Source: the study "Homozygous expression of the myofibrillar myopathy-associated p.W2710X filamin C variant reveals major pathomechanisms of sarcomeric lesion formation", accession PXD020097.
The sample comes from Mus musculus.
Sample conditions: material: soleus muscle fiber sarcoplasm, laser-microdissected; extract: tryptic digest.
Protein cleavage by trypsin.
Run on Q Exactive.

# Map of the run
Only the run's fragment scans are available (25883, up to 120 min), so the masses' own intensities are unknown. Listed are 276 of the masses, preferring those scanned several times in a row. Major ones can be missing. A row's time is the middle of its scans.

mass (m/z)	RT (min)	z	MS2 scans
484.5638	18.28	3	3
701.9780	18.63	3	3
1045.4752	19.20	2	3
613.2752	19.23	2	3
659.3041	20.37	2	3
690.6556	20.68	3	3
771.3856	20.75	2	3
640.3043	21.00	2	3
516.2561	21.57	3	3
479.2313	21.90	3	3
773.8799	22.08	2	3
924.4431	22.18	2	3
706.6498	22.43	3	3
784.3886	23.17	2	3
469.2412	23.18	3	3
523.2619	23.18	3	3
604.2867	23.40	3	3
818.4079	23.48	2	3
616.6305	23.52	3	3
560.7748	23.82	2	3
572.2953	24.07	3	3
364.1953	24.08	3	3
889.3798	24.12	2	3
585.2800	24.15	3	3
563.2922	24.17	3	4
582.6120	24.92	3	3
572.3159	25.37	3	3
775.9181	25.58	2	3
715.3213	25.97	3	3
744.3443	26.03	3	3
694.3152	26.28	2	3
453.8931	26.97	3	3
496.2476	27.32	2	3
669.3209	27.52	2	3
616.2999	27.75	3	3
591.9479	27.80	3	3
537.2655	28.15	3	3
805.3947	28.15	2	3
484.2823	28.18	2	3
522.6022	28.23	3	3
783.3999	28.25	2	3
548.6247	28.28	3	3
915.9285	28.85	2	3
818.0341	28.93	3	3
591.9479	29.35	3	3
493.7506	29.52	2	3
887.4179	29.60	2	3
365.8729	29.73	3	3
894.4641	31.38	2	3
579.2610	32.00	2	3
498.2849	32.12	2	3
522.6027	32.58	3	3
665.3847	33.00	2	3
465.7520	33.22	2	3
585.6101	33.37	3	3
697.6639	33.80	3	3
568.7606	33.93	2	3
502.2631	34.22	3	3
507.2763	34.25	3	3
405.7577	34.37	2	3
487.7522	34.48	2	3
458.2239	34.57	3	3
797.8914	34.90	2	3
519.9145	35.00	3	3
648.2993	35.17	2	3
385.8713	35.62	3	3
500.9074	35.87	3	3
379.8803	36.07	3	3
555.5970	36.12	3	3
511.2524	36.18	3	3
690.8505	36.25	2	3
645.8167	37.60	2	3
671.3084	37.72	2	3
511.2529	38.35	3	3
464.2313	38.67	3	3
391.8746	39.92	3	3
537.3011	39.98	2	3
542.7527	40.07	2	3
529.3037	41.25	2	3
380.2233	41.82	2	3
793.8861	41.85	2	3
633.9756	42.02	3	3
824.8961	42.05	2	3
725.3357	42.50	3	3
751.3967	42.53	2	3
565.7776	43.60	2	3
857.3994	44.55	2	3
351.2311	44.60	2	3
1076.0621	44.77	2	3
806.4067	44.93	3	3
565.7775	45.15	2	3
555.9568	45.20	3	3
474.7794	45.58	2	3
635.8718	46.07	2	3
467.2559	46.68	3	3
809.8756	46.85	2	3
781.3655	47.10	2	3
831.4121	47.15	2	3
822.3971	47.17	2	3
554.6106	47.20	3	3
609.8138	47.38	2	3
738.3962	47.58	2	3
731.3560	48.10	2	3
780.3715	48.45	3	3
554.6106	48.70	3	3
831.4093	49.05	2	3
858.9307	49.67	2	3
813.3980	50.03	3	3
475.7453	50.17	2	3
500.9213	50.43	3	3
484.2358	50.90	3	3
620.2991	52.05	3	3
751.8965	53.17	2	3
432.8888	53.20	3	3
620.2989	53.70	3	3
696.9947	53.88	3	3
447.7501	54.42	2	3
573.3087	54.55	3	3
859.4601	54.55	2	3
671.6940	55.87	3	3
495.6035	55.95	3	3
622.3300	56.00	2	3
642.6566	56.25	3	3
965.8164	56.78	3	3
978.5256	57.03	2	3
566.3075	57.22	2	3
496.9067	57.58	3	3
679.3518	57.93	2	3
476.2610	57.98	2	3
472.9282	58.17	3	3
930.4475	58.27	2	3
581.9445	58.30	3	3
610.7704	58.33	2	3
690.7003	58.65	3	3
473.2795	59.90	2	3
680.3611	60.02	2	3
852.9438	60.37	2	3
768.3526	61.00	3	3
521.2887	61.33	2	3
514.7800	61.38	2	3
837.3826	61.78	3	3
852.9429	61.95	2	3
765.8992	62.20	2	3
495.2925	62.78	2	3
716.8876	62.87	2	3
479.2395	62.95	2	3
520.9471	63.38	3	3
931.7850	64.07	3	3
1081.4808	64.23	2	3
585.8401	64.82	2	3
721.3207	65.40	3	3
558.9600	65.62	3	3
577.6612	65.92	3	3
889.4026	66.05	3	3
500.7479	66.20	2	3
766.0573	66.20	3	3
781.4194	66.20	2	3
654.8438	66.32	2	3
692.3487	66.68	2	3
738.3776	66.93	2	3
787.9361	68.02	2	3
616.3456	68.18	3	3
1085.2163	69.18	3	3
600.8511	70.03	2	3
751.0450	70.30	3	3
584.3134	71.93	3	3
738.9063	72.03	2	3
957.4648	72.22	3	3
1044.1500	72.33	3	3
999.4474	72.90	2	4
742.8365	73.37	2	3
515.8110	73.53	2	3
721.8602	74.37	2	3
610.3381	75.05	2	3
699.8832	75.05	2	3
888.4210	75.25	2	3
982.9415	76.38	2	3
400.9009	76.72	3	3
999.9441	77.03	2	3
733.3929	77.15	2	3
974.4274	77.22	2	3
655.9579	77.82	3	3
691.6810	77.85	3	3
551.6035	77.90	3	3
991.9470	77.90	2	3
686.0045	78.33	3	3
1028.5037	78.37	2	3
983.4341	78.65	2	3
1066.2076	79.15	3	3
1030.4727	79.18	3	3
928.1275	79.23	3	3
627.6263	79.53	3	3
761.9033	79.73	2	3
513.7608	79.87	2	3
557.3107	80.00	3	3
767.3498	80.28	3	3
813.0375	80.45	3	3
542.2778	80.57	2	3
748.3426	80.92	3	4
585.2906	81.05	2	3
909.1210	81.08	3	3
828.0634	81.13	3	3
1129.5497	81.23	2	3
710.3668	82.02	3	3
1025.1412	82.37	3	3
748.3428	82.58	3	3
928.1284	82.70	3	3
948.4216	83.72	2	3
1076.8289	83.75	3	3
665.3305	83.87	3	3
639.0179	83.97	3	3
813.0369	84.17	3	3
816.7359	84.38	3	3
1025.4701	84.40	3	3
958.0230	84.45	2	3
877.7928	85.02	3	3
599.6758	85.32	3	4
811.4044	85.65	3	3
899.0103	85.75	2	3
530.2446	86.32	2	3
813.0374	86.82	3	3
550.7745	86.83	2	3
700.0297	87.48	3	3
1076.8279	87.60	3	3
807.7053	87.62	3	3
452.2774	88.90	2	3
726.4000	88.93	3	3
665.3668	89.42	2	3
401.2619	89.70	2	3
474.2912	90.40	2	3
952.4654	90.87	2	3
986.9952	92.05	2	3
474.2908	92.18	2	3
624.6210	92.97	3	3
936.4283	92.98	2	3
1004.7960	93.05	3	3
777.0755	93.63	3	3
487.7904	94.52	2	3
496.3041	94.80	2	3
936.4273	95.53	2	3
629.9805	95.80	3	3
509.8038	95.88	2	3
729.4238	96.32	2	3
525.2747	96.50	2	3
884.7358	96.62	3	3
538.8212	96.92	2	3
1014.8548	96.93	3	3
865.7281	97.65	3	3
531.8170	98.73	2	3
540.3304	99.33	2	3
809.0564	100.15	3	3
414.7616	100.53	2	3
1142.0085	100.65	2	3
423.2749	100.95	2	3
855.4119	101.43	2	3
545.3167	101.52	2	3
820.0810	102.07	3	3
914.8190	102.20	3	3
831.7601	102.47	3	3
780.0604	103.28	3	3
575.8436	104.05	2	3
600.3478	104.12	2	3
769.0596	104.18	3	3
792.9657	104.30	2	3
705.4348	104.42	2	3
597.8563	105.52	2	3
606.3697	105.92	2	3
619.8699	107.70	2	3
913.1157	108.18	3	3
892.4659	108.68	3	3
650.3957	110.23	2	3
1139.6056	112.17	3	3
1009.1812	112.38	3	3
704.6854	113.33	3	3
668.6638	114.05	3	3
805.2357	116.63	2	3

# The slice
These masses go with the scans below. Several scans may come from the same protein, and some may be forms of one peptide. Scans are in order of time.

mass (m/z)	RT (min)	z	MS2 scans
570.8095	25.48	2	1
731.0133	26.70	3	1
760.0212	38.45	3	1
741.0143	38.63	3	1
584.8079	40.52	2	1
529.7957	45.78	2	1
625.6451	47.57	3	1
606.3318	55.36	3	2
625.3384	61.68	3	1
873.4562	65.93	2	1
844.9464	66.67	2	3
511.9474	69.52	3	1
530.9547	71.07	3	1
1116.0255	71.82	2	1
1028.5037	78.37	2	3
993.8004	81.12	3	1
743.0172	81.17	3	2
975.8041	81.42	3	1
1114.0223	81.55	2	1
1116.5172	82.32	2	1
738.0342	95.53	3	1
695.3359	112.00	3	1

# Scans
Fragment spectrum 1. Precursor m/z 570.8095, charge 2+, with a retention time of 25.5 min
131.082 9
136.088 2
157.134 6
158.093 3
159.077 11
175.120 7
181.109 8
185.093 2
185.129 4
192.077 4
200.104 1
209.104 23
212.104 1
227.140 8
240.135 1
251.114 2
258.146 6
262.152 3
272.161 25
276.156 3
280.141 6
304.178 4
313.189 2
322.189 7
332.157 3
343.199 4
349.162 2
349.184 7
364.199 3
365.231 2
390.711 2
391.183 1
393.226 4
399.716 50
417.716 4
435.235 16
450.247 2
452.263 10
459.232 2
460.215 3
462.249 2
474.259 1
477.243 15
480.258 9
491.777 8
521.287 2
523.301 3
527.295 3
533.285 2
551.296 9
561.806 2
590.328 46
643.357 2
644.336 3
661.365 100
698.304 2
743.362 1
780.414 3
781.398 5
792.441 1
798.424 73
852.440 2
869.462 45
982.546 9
Top candidate: SALAHALQSSR (near certain)
Source protein: Myosin-1 (Myh1, Q5SX40)
Peak annotations: 131.082 is a2, 157.134 is internal AL-CO, 158.093 is y1-NH3, 159.077 is b2, 175.120 is y1, 181.109 is internal AH-CO, 185.129 is internal AL, 209.104 is internal AH, 262.152 is y2, 272.161 is b3, 280.141 is internal AHA, 313.189 is internal ALQ, 322.189 is internal LAH, 332.157 is y3-NH3, 343.199 is b4, 349.184 is y3, 390.711 is y7-H2O++, 393.226 is internal ALAH, 399.716 is y7++, 435.235 is y8++, 450.247 is internal HALQ, 452.263 is a5, 459.232 is y4-H2O, 460.215 is y4-NH3, 462.249 is b5-H2O, 477.243 is y4, 480.258 is b5, 491.777 is y9++, 523.301 is a6, 527.295 is y10++, 533.285 is b6-H2O, 551.296 is b6, 561.806 is p-H2O++, 590.328 is y5, 643.357 is y6-H2O, 644.336 is y6-NH3, 661.365 is y6, 780.414 is y7-H2O, 781.398 is y7-NH3, 792.441 is b8, 798.424 is y7, 852.440 is y8-NH3, 869.462 is y8, 982.546 is y9

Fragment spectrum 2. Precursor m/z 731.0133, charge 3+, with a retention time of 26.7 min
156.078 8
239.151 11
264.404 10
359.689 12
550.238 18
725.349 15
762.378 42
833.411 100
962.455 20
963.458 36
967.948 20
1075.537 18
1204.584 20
Top candidate: QKYEETHAELEASQK[+27.9949]ESR (toss-up)
Source protein: Myosin-1 (Myh1, Q5SX40), if the peptide is right
Peak annotations: 239.151 is b2-H2O, 550.238 is b9-NH3++, 725.349 is p-NH3+++, 762.378 is y6, 833.411 is y7, 962.455 is y8, 967.948 is y16++, 1075.537 is y9, 1204.584 is y10

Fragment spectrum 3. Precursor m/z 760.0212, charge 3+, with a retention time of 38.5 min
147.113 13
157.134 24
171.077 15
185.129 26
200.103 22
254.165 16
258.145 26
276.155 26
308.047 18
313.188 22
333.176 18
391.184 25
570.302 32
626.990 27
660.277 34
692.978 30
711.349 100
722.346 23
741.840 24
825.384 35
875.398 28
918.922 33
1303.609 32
Top candidate: LAQESTMDVENDK[+57.0215]QQLDEK (long shot); or LAQESTMDVE[+57.0215]NDKQQLDEK (long shot); or LAQESTMDVEND[+57.0215]KQQLDEK (long shot)
The site of the modification is ambiguous.
Source protein: Myosin-1 (Myh1, Q5SX40), if the peptide is right
Peak annotations (top candidate): 147.113 is y1, 157.134 is a2, 185.129 is b2, 258.145 is y2-H2O, 276.155 is y2, 313.188 is b3, 391.184 is y3, 875.398 is y14++, 918.922 is y15++, 1303.609 is y10

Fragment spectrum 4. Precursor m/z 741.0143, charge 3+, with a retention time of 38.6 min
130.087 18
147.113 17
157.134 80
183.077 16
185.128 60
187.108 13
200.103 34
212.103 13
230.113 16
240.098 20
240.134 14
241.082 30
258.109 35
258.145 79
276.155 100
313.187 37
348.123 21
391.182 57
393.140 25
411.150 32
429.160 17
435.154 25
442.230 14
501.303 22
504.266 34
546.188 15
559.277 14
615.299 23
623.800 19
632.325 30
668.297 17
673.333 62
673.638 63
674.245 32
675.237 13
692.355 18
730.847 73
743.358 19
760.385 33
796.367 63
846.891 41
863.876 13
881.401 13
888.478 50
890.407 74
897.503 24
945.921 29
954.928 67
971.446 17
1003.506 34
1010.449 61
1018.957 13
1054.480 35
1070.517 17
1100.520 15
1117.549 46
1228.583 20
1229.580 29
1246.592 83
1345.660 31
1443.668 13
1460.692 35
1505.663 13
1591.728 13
Top candidate: LAQESTMDVENDKQQLDEK (near certain)
Source protein: Myosin-1 (Myh1, Q5SX40)
Peak annotations: 130.087 is y1-NH3, 147.113 is y1, 157.134 is a2, 185.128 is b2, 200.103 is internal AQ, 230.113 is internal QE-CO, 240.098 is internal QE-H2O, 258.109 is internal QE, 258.145 is y2-H2O, 276.155 is y2, 313.187 is b3, 348.123 is internal TMD, 391.182 is y3, 435.154 is internal STMD, 442.230 is b4, 504.266 is y4, 559.277 is y9++, 615.299 is y5-NH3, 623.800 is y10++, 632.325 is y5, 673.333 is y11++, 730.847 is y12++, 743.358 is y6-NH3, 760.385 is y6, 796.367 is y13++, 846.891 is y14++, 881.401 is y15-H2O++, 888.478 is y7, 890.407 is y15++, 945.921 is y16-H2O++, 954.928 is y16++, 1003.506 is y8, 1010.449 is y17-NH3++, 1018.957 is y17++, 1054.480 is y18++, 1100.520 is y9-NH3, 1117.549 is y9, 1228.583 is y10-H2O, 1229.580 is y10-H2O isotope, 1246.592 is y10, 1345.660 is y11, 1460.692 is y12, 1591.728 is y13

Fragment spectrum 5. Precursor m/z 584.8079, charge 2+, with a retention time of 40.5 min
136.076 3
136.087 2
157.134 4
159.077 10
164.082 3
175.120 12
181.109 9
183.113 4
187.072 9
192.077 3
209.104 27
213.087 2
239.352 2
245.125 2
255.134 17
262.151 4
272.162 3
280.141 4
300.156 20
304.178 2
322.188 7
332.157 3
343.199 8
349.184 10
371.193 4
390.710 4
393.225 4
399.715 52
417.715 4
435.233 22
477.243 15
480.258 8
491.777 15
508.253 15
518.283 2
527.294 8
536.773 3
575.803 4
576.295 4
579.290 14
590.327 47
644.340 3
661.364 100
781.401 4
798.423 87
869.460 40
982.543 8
Against scan 1, the neutral mass is about 28.00 Da heavier. The peaks in common include that scan's y6, y7, y7++, y8, y8++, y9, y9++ and y10++. Moved by the same mass: that scan's b2 to 187.072, b3 to 300.156, b4 to 371.193, b5 to 508.253, b6 to 579.290.
Top candidate: [+27.9949]-SALAHALQSSR (very likely)
Source protein: Myosin-1 (Myh1, Q5SX40)
Peak annotations: 159.077 is a2, 175.120 is y1, 181.109 is internal AH-CO, 187.072 is b2, 209.104 is internal AH, 245.125 is y2-NH3, 262.151 is y2, 272.162 is a3, 280.141 is internal AHA, 300.156 is b3, 322.188 is internal LAH, 332.157 is y3-NH3, 343.199 is a4, 349.184 is y3, 371.193 is b4, 390.710 is y7-H2O++, 393.225 is internal ALAH, 399.715 is y7++, 435.233 is y8++, 477.243 is y4, 480.258 is a5, 491.777 is y9++, 508.253 is b5, 527.294 is y10++, 575.803 is p-H2O++, 576.295 is p-NH3++, 579.290 is b6, 590.327 is y5, 644.340 is y6-NH3, 661.364 is y6, 781.401 is y7-NH3, 798.423 is y7, 869.460 is y8, 982.543 is y9

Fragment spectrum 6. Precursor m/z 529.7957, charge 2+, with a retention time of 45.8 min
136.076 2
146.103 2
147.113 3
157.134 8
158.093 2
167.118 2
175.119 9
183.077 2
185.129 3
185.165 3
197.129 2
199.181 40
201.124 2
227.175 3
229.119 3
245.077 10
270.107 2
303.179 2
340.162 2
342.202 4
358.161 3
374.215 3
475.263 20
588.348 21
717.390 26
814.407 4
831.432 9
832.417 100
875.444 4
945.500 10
Top candidate: LIN[+0.9840]ELTAQR (near certain)
Source protein: Myosin-1 (Myh1, Q5SX40) (or a close relative)
Peak annotations: 158.093 is y1-NH3, 175.119 is y1, 199.181 is a2, 201.124 is internal IN[+0.9840]-CO, 227.175 is b2, 229.119 is internal IN[+0.9840], 245.077 is internal N[+0.9840]E, 303.179 is y2, 342.202 is b3, 358.161 is internal IN[+0.9840]E, 374.215 is y3, 475.263 is y4, 588.348 is y5, 717.390 is y6, 814.407 is y7-H2O, 832.417 is y7, 945.500 is y8

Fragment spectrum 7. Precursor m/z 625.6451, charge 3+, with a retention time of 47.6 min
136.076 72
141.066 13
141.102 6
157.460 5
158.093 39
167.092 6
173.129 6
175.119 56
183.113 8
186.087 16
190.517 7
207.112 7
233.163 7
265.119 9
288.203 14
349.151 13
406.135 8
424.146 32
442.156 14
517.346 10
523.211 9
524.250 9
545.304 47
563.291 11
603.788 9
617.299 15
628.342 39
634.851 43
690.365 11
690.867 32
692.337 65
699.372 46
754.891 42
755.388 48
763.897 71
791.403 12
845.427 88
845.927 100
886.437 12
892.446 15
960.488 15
Top candidate: NAYEESLDH[+57.0215]LETLKR (long shot); or NAYEESLDHLE[+57.0215]TLKR (long shot)
The site of the modification is ambiguous.
Source protein: Myosin-1 (Myh1, Q5SX40), if the peptide is right
Peak annotations (top candidate): 136.076 is imm Y, 158.093 is a2, 175.119 is y1, 186.087 is b2, 349.151 is b3, 517.346 is y4, 634.851 is y10++, 690.365 is y11-H2O++, 690.867 is y11-NH3++, 699.372 is y11++, 754.891 is y12-H2O++, 755.388 is y12-NH3++, 763.897 is y12++, 845.427 is y13++, 845.927 is y13++ isotope

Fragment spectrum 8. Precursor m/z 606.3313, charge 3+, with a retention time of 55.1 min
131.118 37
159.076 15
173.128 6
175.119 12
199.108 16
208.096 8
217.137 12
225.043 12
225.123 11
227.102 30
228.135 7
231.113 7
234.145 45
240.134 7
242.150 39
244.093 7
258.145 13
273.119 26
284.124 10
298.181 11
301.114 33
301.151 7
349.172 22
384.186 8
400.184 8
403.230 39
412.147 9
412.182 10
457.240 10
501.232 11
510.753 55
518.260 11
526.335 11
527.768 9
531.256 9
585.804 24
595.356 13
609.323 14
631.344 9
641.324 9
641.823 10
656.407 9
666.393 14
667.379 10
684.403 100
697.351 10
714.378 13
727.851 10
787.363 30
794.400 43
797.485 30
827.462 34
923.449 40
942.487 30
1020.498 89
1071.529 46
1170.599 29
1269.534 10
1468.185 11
Top candidate: KVLNASAIPEGQFIDSK (near certain)
Source protein: Myosin-1 (Myh1, Q5SX40) (or a close relative)
Peak annotations: 159.076 is internal AS, 199.108 is internal PE-CO, 227.102 is internal PE, 228.135 is internal LN, 234.145 is y2, 273.119 is internal NAS, 284.124 is internal PEG, 298.181 is b6-H2O++, 349.172 is y3, 412.182 is internal PEGQ, 510.753 is y9++, 526.335 is b5, 595.356 is b6-H2O, 609.323 is y5, 656.407 is a7, 666.393 is b7-H2O, 667.379 is b7-NH3, 684.403 is b7, 794.400 is y7, 797.485 is b8, 923.449 is y8, 1020.498 is y9

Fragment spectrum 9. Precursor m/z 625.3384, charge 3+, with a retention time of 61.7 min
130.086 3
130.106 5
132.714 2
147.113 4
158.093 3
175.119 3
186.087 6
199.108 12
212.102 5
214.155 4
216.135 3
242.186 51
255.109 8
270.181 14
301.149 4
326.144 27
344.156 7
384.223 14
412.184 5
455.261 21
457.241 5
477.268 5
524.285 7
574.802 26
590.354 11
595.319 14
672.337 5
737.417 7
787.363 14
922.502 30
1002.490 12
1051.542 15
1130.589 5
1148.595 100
Top candidate: [+57.0215]-VLNASAIPEGQFIDSKK (likely)
Source protein: Myosin-1 (Myh1, Q5SX40) (or a close relative), if the peptide is right
Peak annotations: 130.086 is y1-NH3, 147.113 is y1, 158.093 is internal NA-CO, 186.087 is internal NA, 216.135 is internal SK, 242.186 is a2, 270.181 is b2, 344.156 is internal NASA, 384.223 is b3, 412.184 is internal PEGQ, 455.261 is b4, 477.268 is y4, 524.285 is b5-H2O, 574.802 is y10++, 590.354 is y5, 595.319 is b6-H2O, 672.337 is internal PEGQFI, 737.417 is y6, 922.502 is y8, 1051.542 is y9, 1130.589 is y10-H2O, 1148.595 is y10

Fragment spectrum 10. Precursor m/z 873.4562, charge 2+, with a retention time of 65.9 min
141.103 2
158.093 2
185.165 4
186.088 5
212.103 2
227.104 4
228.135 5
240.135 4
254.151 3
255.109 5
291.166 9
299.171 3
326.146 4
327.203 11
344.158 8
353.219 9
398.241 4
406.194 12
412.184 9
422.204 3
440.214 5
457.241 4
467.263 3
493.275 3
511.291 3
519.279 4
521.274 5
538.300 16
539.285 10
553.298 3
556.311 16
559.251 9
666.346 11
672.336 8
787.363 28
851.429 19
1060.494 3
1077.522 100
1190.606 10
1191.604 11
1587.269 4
Top candidate: VLNASAIPEGQFIDSK[+57.0215] (toss-up); or VLNASAIPEGQFID[+57.0215]SK (long shot)
The site of the modification is ambiguous.
Source protein: Myosin-1 (Myh1, Q5SX40) (or a close relative), if the peptide is right
Peak annotations (top candidate): 158.093 is internal NA-CO, 185.165 is a2, 186.088 is internal NA, 227.104 is internal PE, 228.135 is internal LN, 291.166 is y2, 299.171 is internal LNA, 327.203 is b3, 344.158 is internal NASA, 398.241 is b4, 406.194 is y3, 412.184 is internal PEGQ, 467.263 is b5-H2O, 519.279 is y4, 538.300 is b6-H2O, 539.285 is b6-NH3, 556.311 is b6, 559.251 is internal PEGQF, 666.346 is y5, 672.336 is internal PEGQFI, 851.429 is y7, 1060.494 is y9-NH3, 1077.522 is y9, 1190.606 is y10, 1191.604 is y10 isotope

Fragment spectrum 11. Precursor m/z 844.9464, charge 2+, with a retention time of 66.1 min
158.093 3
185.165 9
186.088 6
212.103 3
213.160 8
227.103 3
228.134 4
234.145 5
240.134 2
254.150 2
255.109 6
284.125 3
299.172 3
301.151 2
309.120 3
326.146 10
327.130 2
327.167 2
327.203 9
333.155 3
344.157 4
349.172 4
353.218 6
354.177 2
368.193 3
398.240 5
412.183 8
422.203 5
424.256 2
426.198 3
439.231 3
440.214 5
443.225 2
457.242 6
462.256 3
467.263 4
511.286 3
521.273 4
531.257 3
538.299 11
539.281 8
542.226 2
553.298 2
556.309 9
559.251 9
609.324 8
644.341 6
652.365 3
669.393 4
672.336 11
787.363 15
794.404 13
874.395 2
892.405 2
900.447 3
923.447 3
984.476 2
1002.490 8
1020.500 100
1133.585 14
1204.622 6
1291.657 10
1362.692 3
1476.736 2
Compared with scan 8, the neutral mass is about 128.09 Da lighter. The peaks in common include that scan's y2, y3, y5, y7, y8 and y9. Shifted by that mass: that scan's b5 to 398.240 (b4 here), b7 to 556.309 (b6 here), b8 to 669.393 (b7 here).
Top candidate: VLNASAIPEGQFIDSK (near certain)
Source protein: Myosin-1 (Myh1, Q5SX40) (or a close relative)
Peak annotations: 158.093 is internal NA-CO, 185.165 is a2, 186.088 is internal NA, 213.160 is b2, 227.103 is internal PE, 228.134 is internal LN, 234.145 is y2, 284.125 is internal PEG, 299.172 is internal LNA, 327.203 is b3, 333.155 is internal GQF, 344.157 is internal NASA, 349.172 is y3, 398.240 is b4, 412.183 is internal PEGQ, 462.256 is y4, 467.263 is b5-H2O, 538.299 is b6-H2O, 539.281 is b6-NH3, 556.309 is b6, 559.251 is internal PEGQF, 609.324 is y5, 652.365 is b7-NH3, 669.393 is b7, 672.336 is internal PEGQFI, 794.404 is y7, 923.447 is y8, 1002.490 is y9-H2O, 1020.500 is y9, 1133.585 is y10, 1204.622 is y11, 1291.657 is y12, 1362.692 is y13, 1476.736 is y14

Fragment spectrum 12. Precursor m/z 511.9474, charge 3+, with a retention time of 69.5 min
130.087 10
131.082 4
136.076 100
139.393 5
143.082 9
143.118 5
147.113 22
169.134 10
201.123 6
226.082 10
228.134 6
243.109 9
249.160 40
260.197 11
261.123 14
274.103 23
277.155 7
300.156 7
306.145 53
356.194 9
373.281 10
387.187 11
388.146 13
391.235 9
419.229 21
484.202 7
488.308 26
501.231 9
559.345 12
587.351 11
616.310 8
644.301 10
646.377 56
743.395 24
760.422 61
Top candidate: AAYLQNLNSADLLK (near certain)
Source protein: Myosin-1 (Myh1, Q5SX40)
Peak annotations: 130.087 is y1-NH3, 136.076 is imm Y, 143.082 is b2, 147.113 is y1, 228.134 is internal NL, 243.109 is internal QN, 249.160 is internal YL-CO, 260.197 is y2, 274.103 is internal SAD, 277.155 is internal YL, 300.156 is internal ADL, 306.145 is b3, 356.194 is internal LQN, 373.281 is y3, 387.187 is internal SADL, 388.146 is internal NSAD, 391.235 is a4, 419.229 is b4, 488.308 is y4, 559.345 is y5, 644.301 is b6-NH3, 646.377 is y6, 743.395 is y7-NH3, 760.422 is y7

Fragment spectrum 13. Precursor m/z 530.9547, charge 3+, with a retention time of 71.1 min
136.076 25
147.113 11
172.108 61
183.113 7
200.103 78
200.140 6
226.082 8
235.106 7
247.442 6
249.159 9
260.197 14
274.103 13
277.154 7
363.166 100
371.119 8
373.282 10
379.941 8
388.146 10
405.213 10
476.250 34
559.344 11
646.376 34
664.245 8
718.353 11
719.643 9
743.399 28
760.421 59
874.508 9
Relative to scan 12, the neutral mass is about 57.02 Da heavier. Recurring here: scan 12's y1, y2, y3, y5, y6 and y7. Shifted by that mass: that scan's b2 to 200.103, b3 to 363.166, b4 to 476.250.
Top candidate: [+57.0215]-AAYLQNLNSADLLK (likely)
Source protein: Myosin-1 (Myh1, Q5SX40), if the peptide is right
Peak annotations: 136.076 is imm Y, 147.113 is y1, 172.108 is a2, 200.103 is b2, 235.106 is internal AY, 249.159 is internal YL-CO, 260.197 is y2, 274.103 is internal SAD, 277.154 is internal YL, 363.166 is b3, 373.282 is y3, 388.146 is internal NSAD, 405.213 is internal YLQ, 476.250 is b4, 559.344 is y5, 646.376 is y6, 718.353 is b6, 743.399 is y7-NH3, 760.421 is y7

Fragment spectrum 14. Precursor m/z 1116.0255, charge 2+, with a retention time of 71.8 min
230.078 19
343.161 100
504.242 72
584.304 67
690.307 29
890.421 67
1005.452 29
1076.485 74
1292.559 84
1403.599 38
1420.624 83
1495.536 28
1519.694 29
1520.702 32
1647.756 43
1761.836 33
Top candidate: NDLQLQVQSEADSLADAEER (near certain)
Source protein: Myosin-1 (Myh1, Q5SX40) (or a close relative)
Peak annotations: 230.078 is b2, 343.161 is b3, 504.242 is y4, 584.304 is b5, 690.307 is y6, 890.421 is y8, 1005.452 is y9, 1076.485 is y10, 1292.559 is y12, 1403.599 is y13-NH3, 1420.624 is y13, 1519.694 is y14, 1520.702 is y14 isotope, 1647.756 is y15

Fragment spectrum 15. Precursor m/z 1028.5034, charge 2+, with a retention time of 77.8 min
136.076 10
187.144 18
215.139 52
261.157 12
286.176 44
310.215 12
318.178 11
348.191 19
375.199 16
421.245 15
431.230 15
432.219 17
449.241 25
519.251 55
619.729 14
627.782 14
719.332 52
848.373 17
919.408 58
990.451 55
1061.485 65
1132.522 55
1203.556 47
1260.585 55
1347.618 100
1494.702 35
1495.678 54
Top candidate: TLAYLFSGAAAAAEAESGGGGGK (near certain)
Source protein: Myosin-1 (Myh1, Q5SX40)
Peak annotations: 136.076 is imm Y, 187.144 is a2, 215.139 is b2, 261.157 is y3, 286.176 is b3, 318.178 is y4, 348.191 is internal LAY, 375.199 is y5, 421.245 is a4, 431.230 is b4-H2O, 432.219 is y6, 449.241 is b4, 519.251 is y7, 719.332 is y9, 848.373 is y10, 919.408 is y11, 990.451 is y12, 1061.485 is y13, 1132.522 is y14, 1203.556 is y15, 1260.585 is y16, 1347.618 is y17, 1494.702 is y18

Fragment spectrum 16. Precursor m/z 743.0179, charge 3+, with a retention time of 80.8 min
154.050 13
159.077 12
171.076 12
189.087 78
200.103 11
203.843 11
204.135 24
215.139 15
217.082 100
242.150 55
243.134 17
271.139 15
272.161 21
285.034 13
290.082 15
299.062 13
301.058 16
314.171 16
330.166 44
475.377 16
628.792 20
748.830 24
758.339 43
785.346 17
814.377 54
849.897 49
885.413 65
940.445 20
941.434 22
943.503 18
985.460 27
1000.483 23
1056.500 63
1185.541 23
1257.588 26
Top candidate: SELQAALEEAEASLEH[+57.0215]EEGK (toss-up); or SELQAALEEAEASLE[+57.0215]HEEGK (long shot); or SELQAALEEAEASLEHE[+57.0215]EGK (long shot); or SELQAALEEAEASLEHEE[+57.0215]GK (long shot)
The site of the modification is ambiguous.
Source protein: Myosin-1 (Myh1, Q5SX40), if the peptide is right
Peak annotations (top candidate): 159.077 is internal AS, 189.087 is a2, 200.103 is internal QA, 204.135 is y2, 215.139 is internal EL-CO, 217.082 is b2, 242.150 is internal LQ, 243.134 is internal EL, 271.139 is internal QAA, 272.161 is internal ASL, 314.171 is internal ALE, 330.166 is b3, 628.792 is y11++, 748.830 is y13-H2O++, 785.346 is y6, 814.377 is y14++, 849.897 is y15++, 885.413 is y16++, 940.445 is y17-H2O++, 985.460 is y8, 1056.500 is y9, 1185.541 is y10

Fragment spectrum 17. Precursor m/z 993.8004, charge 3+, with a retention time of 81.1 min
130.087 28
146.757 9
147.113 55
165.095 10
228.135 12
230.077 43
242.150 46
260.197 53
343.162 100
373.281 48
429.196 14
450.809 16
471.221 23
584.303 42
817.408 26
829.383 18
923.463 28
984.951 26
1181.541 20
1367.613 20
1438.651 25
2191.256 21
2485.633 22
Top candidate: NDLQLQVQSEADSLADAEERC[+47.9847]DQLIK (long shot)
Source protein: Myosin-1 (Myh1, Q5SX40), if the peptide is right
Peak annotations: 130.087 is y1-NH3, 147.113 is y1, 228.135 is internal QV, 230.077 is b2, 242.150 is internal LQ, 260.197 is y2, 343.162 is b3, 373.281 is y3, 471.221 is b4, 584.303 is b5, 923.463 is y7, 1181.541 is y9, 1367.613 is y11, 1438.651 is y12

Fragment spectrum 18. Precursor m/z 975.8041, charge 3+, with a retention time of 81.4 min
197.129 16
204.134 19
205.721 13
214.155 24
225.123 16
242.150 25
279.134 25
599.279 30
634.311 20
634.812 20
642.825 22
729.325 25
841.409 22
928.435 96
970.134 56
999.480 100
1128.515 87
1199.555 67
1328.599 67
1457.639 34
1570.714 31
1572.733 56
Top candidate: QIEQEKSELQAALEEAEASLEHEEGK (very likely)
Source protein: Myosin-1 (Myh1, Q5SX40)
Peak annotations: 204.134 is y2, 214.155 is a2, 225.123 is b2-NH3, 242.150 is b2, 599.279 is y5, 634.311 is b11-NH3++, 634.812 is b11-NH3++ isotope, 642.825 is b11++, 729.325 is y13++, 841.409 is y7, 928.435 is y8, 970.134 is p-NH3+++, 999.480 is y9, 1128.515 is y10, 1199.555 is y11, 1328.599 is y12, 1457.639 is y13, 1570.714 is y14

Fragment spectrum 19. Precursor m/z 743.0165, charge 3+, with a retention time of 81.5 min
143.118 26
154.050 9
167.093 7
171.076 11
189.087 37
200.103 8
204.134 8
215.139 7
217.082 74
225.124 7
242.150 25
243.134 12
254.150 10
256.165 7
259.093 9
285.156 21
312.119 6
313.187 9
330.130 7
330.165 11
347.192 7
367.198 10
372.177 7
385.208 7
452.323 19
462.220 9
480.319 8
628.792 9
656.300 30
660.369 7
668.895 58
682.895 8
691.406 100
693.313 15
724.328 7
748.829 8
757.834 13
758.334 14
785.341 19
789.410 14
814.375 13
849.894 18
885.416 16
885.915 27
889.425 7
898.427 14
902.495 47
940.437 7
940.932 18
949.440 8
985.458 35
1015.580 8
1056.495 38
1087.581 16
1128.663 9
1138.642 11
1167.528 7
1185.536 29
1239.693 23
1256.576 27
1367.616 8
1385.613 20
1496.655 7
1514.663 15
Top candidate: SELQAALEEAEASLEH[+57.0215]EEGK (very likely)
Source protein: Myosin-1 (Myh1, Q5SX40)
Peak annotations: 167.093 is y3++, 189.087 is a2, 200.103 is internal QA, 204.134 is y2, 215.139 is internal EL-CO, 217.082 is b2, 225.124 is internal EL-H2O, 242.150 is internal LQ, 243.134 is internal EL, 256.165 is internal AAL, 259.093 is internal EE, 312.119 is internal EEA-H2O, 313.187 is internal LQA, 330.130 is internal EEA, 330.165 is b3, 372.177 is internal LEE, 385.208 is internal AALE, 462.220 is y4, 628.792 is y11++, 656.300 is y5, 693.313 is y12++, 748.829 is y13-H2O++, 757.834 is y13++, 758.334 is y13++ isotope, 785.341 is y6, 814.375 is y14++, 849.894 is y15++, 885.416 is y16++, 885.915 is y16++ isotope, 898.427 is y7, 940.437 is y17-H2O++, 940.932 is y17-NH3++, 949.440 is y17++, 985.458 is y8, 1056.495 is y9, 1167.528 is y10-H2O, 1185.536 is y10, 1256.576 is y11, 1367.616 is y12-H2O, 1385.613 is y12, 1496.655 is y13-H2O, 1514.663 is y13

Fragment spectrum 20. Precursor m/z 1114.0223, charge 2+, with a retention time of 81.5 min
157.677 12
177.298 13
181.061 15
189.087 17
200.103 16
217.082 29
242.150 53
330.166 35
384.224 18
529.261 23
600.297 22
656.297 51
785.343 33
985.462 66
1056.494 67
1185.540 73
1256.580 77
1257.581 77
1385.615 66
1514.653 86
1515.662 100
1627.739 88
Same neutral mass as scan 19, at another charge and at about the same time. Shared peaks include scan 19's y5, y6, y8, y9, y10, y11, y12 and y13.
Top candidate: SELQAALEEAEASLEH[+57.0215]EEGK (toss-up); or SELQAALEEAEASLEHE[+57.0215]EGK (long shot); or SELQAALEEAEASLEHEE[+57.0215]GK (long shot)
The site of the modification is ambiguous.
Source protein: Myosin-1 (Myh1, Q5SX40), if the peptide is right
Peak annotations (top candidate): 189.087 is a2, 200.103 is internal QA, 217.082 is b2, 242.150 is internal LQ, 330.166 is b3, 384.224 is internal LQAA, 529.261 is b5, 600.297 is b6, 656.297 is y5, 785.343 is y6, 985.462 is y8, 1056.494 is y9, 1185.540 is y10, 1256.580 is y11, 1257.581 is y11 isotope, 1385.615 is y12, 1514.653 is y13, 1515.662 is y13 isotope, 1627.739 is y14

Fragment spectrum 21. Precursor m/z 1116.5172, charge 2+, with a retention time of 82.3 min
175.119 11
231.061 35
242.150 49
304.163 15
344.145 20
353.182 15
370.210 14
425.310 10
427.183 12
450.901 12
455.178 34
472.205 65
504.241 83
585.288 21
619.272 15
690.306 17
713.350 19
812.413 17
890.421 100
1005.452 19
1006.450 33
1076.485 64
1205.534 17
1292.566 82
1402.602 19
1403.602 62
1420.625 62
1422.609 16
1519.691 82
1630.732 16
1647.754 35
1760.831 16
Compared with scan 14, the neutral mass is about 0.98 Da heavier. Shared peaks include that scan's y6, y8, y9, y10, y12, y13, y14 and y15. Moved by the same mass: scan 14's b2 to 231.061, b3 to 344.145, b5 to 585.288.
Top candidate: N[+0.9840]DLQLQVQSEADSLADAEER (very likely)
Source protein: Myosin-1 (Myh1, Q5SX40) (or a close relative)
Peak annotations: 175.119 is y1, 231.061 is b2, 242.150 is internal LQ, 304.163 is y2, 344.145 is b3, 370.210 is internal QLQ, 455.178 is b4-NH3, 472.205 is b4, 504.241 is y4, 585.288 is b5, 619.272 is y5, 690.306 is y6, 713.350 is b6, 812.413 is b7, 890.421 is y8, 1005.452 is y9, 1076.485 is y10, 1205.534 is y11, 1292.566 is y12, 1402.602 is y13-H2O, 1403.602 is y13-NH3, 1420.625 is y13, 1519.691 is y14, 1630.732 is y15-NH3, 1647.754 is y15, 1760.831 is y16

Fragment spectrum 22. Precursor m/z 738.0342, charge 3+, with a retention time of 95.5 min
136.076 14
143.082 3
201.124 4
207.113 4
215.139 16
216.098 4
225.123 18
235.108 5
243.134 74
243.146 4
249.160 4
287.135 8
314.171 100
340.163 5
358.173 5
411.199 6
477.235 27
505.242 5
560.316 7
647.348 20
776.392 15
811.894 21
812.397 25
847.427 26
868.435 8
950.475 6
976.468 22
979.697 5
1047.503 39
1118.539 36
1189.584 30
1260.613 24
Top candidate: [+27.9949]-TLAYLFSGAAAAAEAESGGGGGKK (very likely)
Source protein: Myosin-1 (Myh1, Q5SX40)
Peak annotations: 136.076 is imm Y, 143.082 is internal AA, 207.113 is internal AY-CO, 215.139 is a2, 216.098 is internal SGA, 225.123 is b2-H2O, 235.108 is internal AY, 243.134 is b2, 243.146 is internal GGK, 287.135 is internal SGAA, 314.171 is b3, 477.235 is b4, 560.316 is y7, 647.348 is y8, 776.392 is y9, 811.894 is y19++, 812.397 is y19++ isotope, 847.427 is y10, 868.435 is y20++, 976.468 is y11, 1047.503 is y12, 1118.539 is y13, 1189.584 is y14, 1260.613 is y15

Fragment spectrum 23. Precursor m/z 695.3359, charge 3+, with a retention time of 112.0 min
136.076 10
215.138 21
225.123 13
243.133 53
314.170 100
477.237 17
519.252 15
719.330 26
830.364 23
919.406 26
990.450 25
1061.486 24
Top candidate: [+27.9949]-TLAYLFSGAAAAAEAESGGGGGK (toss-up)
Source protein: Myosin-1 (Myh1, Q5SX40), if the peptide is right
Peak annotations: 136.076 is imm Y, 215.138 is a2, 225.123 is b2-H2O, 243.133 is b2, 314.170 is b3, 477.237 is b4, 519.252 is y7, 719.330 is y9, 830.364 is y10-H2O, 919.406 is y11, 990.450 is y12, 1061.486 is y13

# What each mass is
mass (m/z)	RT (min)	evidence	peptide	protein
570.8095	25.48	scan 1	SALAHALQSSR	Myh1
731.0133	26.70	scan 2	QKYEETHAELEASQK[+27.9949]ESR (only a guess)	Myh1, if the peptide is right
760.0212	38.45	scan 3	LAQESTMDVENDK[+57.0215]QQLDEK (only a guess)	Myh1, if the peptide is right
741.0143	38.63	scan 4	LAQESTMDVENDKQQLDEK	Myh1
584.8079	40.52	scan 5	[+27.9949]-SALAHALQSSR	Myh1
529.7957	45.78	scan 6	LIN[+0.9840]ELTAQR	Myh1 (or a close relative)
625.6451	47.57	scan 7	NAYEESLDH[+57.0215]LETLKR (only a guess)	Myh1, if the peptide is right
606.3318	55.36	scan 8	KVLNASAIPEGQFIDSK	Myh1 (or a close relative)
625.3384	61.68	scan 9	[+57.0215]-VLNASAIPEGQFIDSKK (uncertain)	Myh1 (or a close relative), if the peptide is right
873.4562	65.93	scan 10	VLNASAIPEGQFIDSK[+57.0215] (only a guess)	Myh1 (or a close relative), if the peptide is right
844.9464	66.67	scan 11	VLNASAIPEGQFIDSK	Myh1 (or a close relative)
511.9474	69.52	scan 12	AAYLQNLNSADLLK	Myh1
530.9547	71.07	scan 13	[+57.0215]-AAYLQNLNSADLLK (uncertain)	Myh1, if the peptide is right
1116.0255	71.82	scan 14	NDLQLQVQSEADSLADAEER	Myh1 (or a close relative)
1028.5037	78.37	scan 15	TLAYLFSGAAAAAEAESGGGGGK	Myh1
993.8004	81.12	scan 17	NDLQLQVQSEADSLADAEERC[+47.9847]DQLIK (only a guess)	Myh1, if the peptide is right
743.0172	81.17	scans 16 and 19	SELQAALEEAEASLEH[+57.0215]EEGK	Myh1
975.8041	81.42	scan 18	QIEQEKSELQAALEEAEASLEHEEGK	Myh1
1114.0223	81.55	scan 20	SELQAALEEAEASLEH[+57.0215]EEGK (uncertain)	Myh1, if the peptide is right
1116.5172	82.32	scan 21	N[+0.9840]DLQLQVQSEADSLADAEER	Myh1 (or a close relative)
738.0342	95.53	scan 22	[+27.9949]-TLAYLFSGAAAAAEAESGGGGGKK	Myh1
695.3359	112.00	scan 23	[+27.9949]-TLAYLFSGAAAAAEAESGGGGGK (only a guess)	Myh1, if the peptide is right

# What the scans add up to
- Scans 1, 4, 5, 6, 8, 11, 12, 14, 15, 18, 19, 21 and 22: 11 peptides of Myosin-1 (Myh1, Q5SX40). These scans cover residues 387-400, 619-642, 730-746, 892-911, 1068-1086, 1276-1284, 1334-1344 and 1539-1564 of its 1942 residues. 4 of the peptides could also come from a close relative. Scans 2, 3, 7, 9, 10, 13, 16, 17, 20 and 23 may belong here too.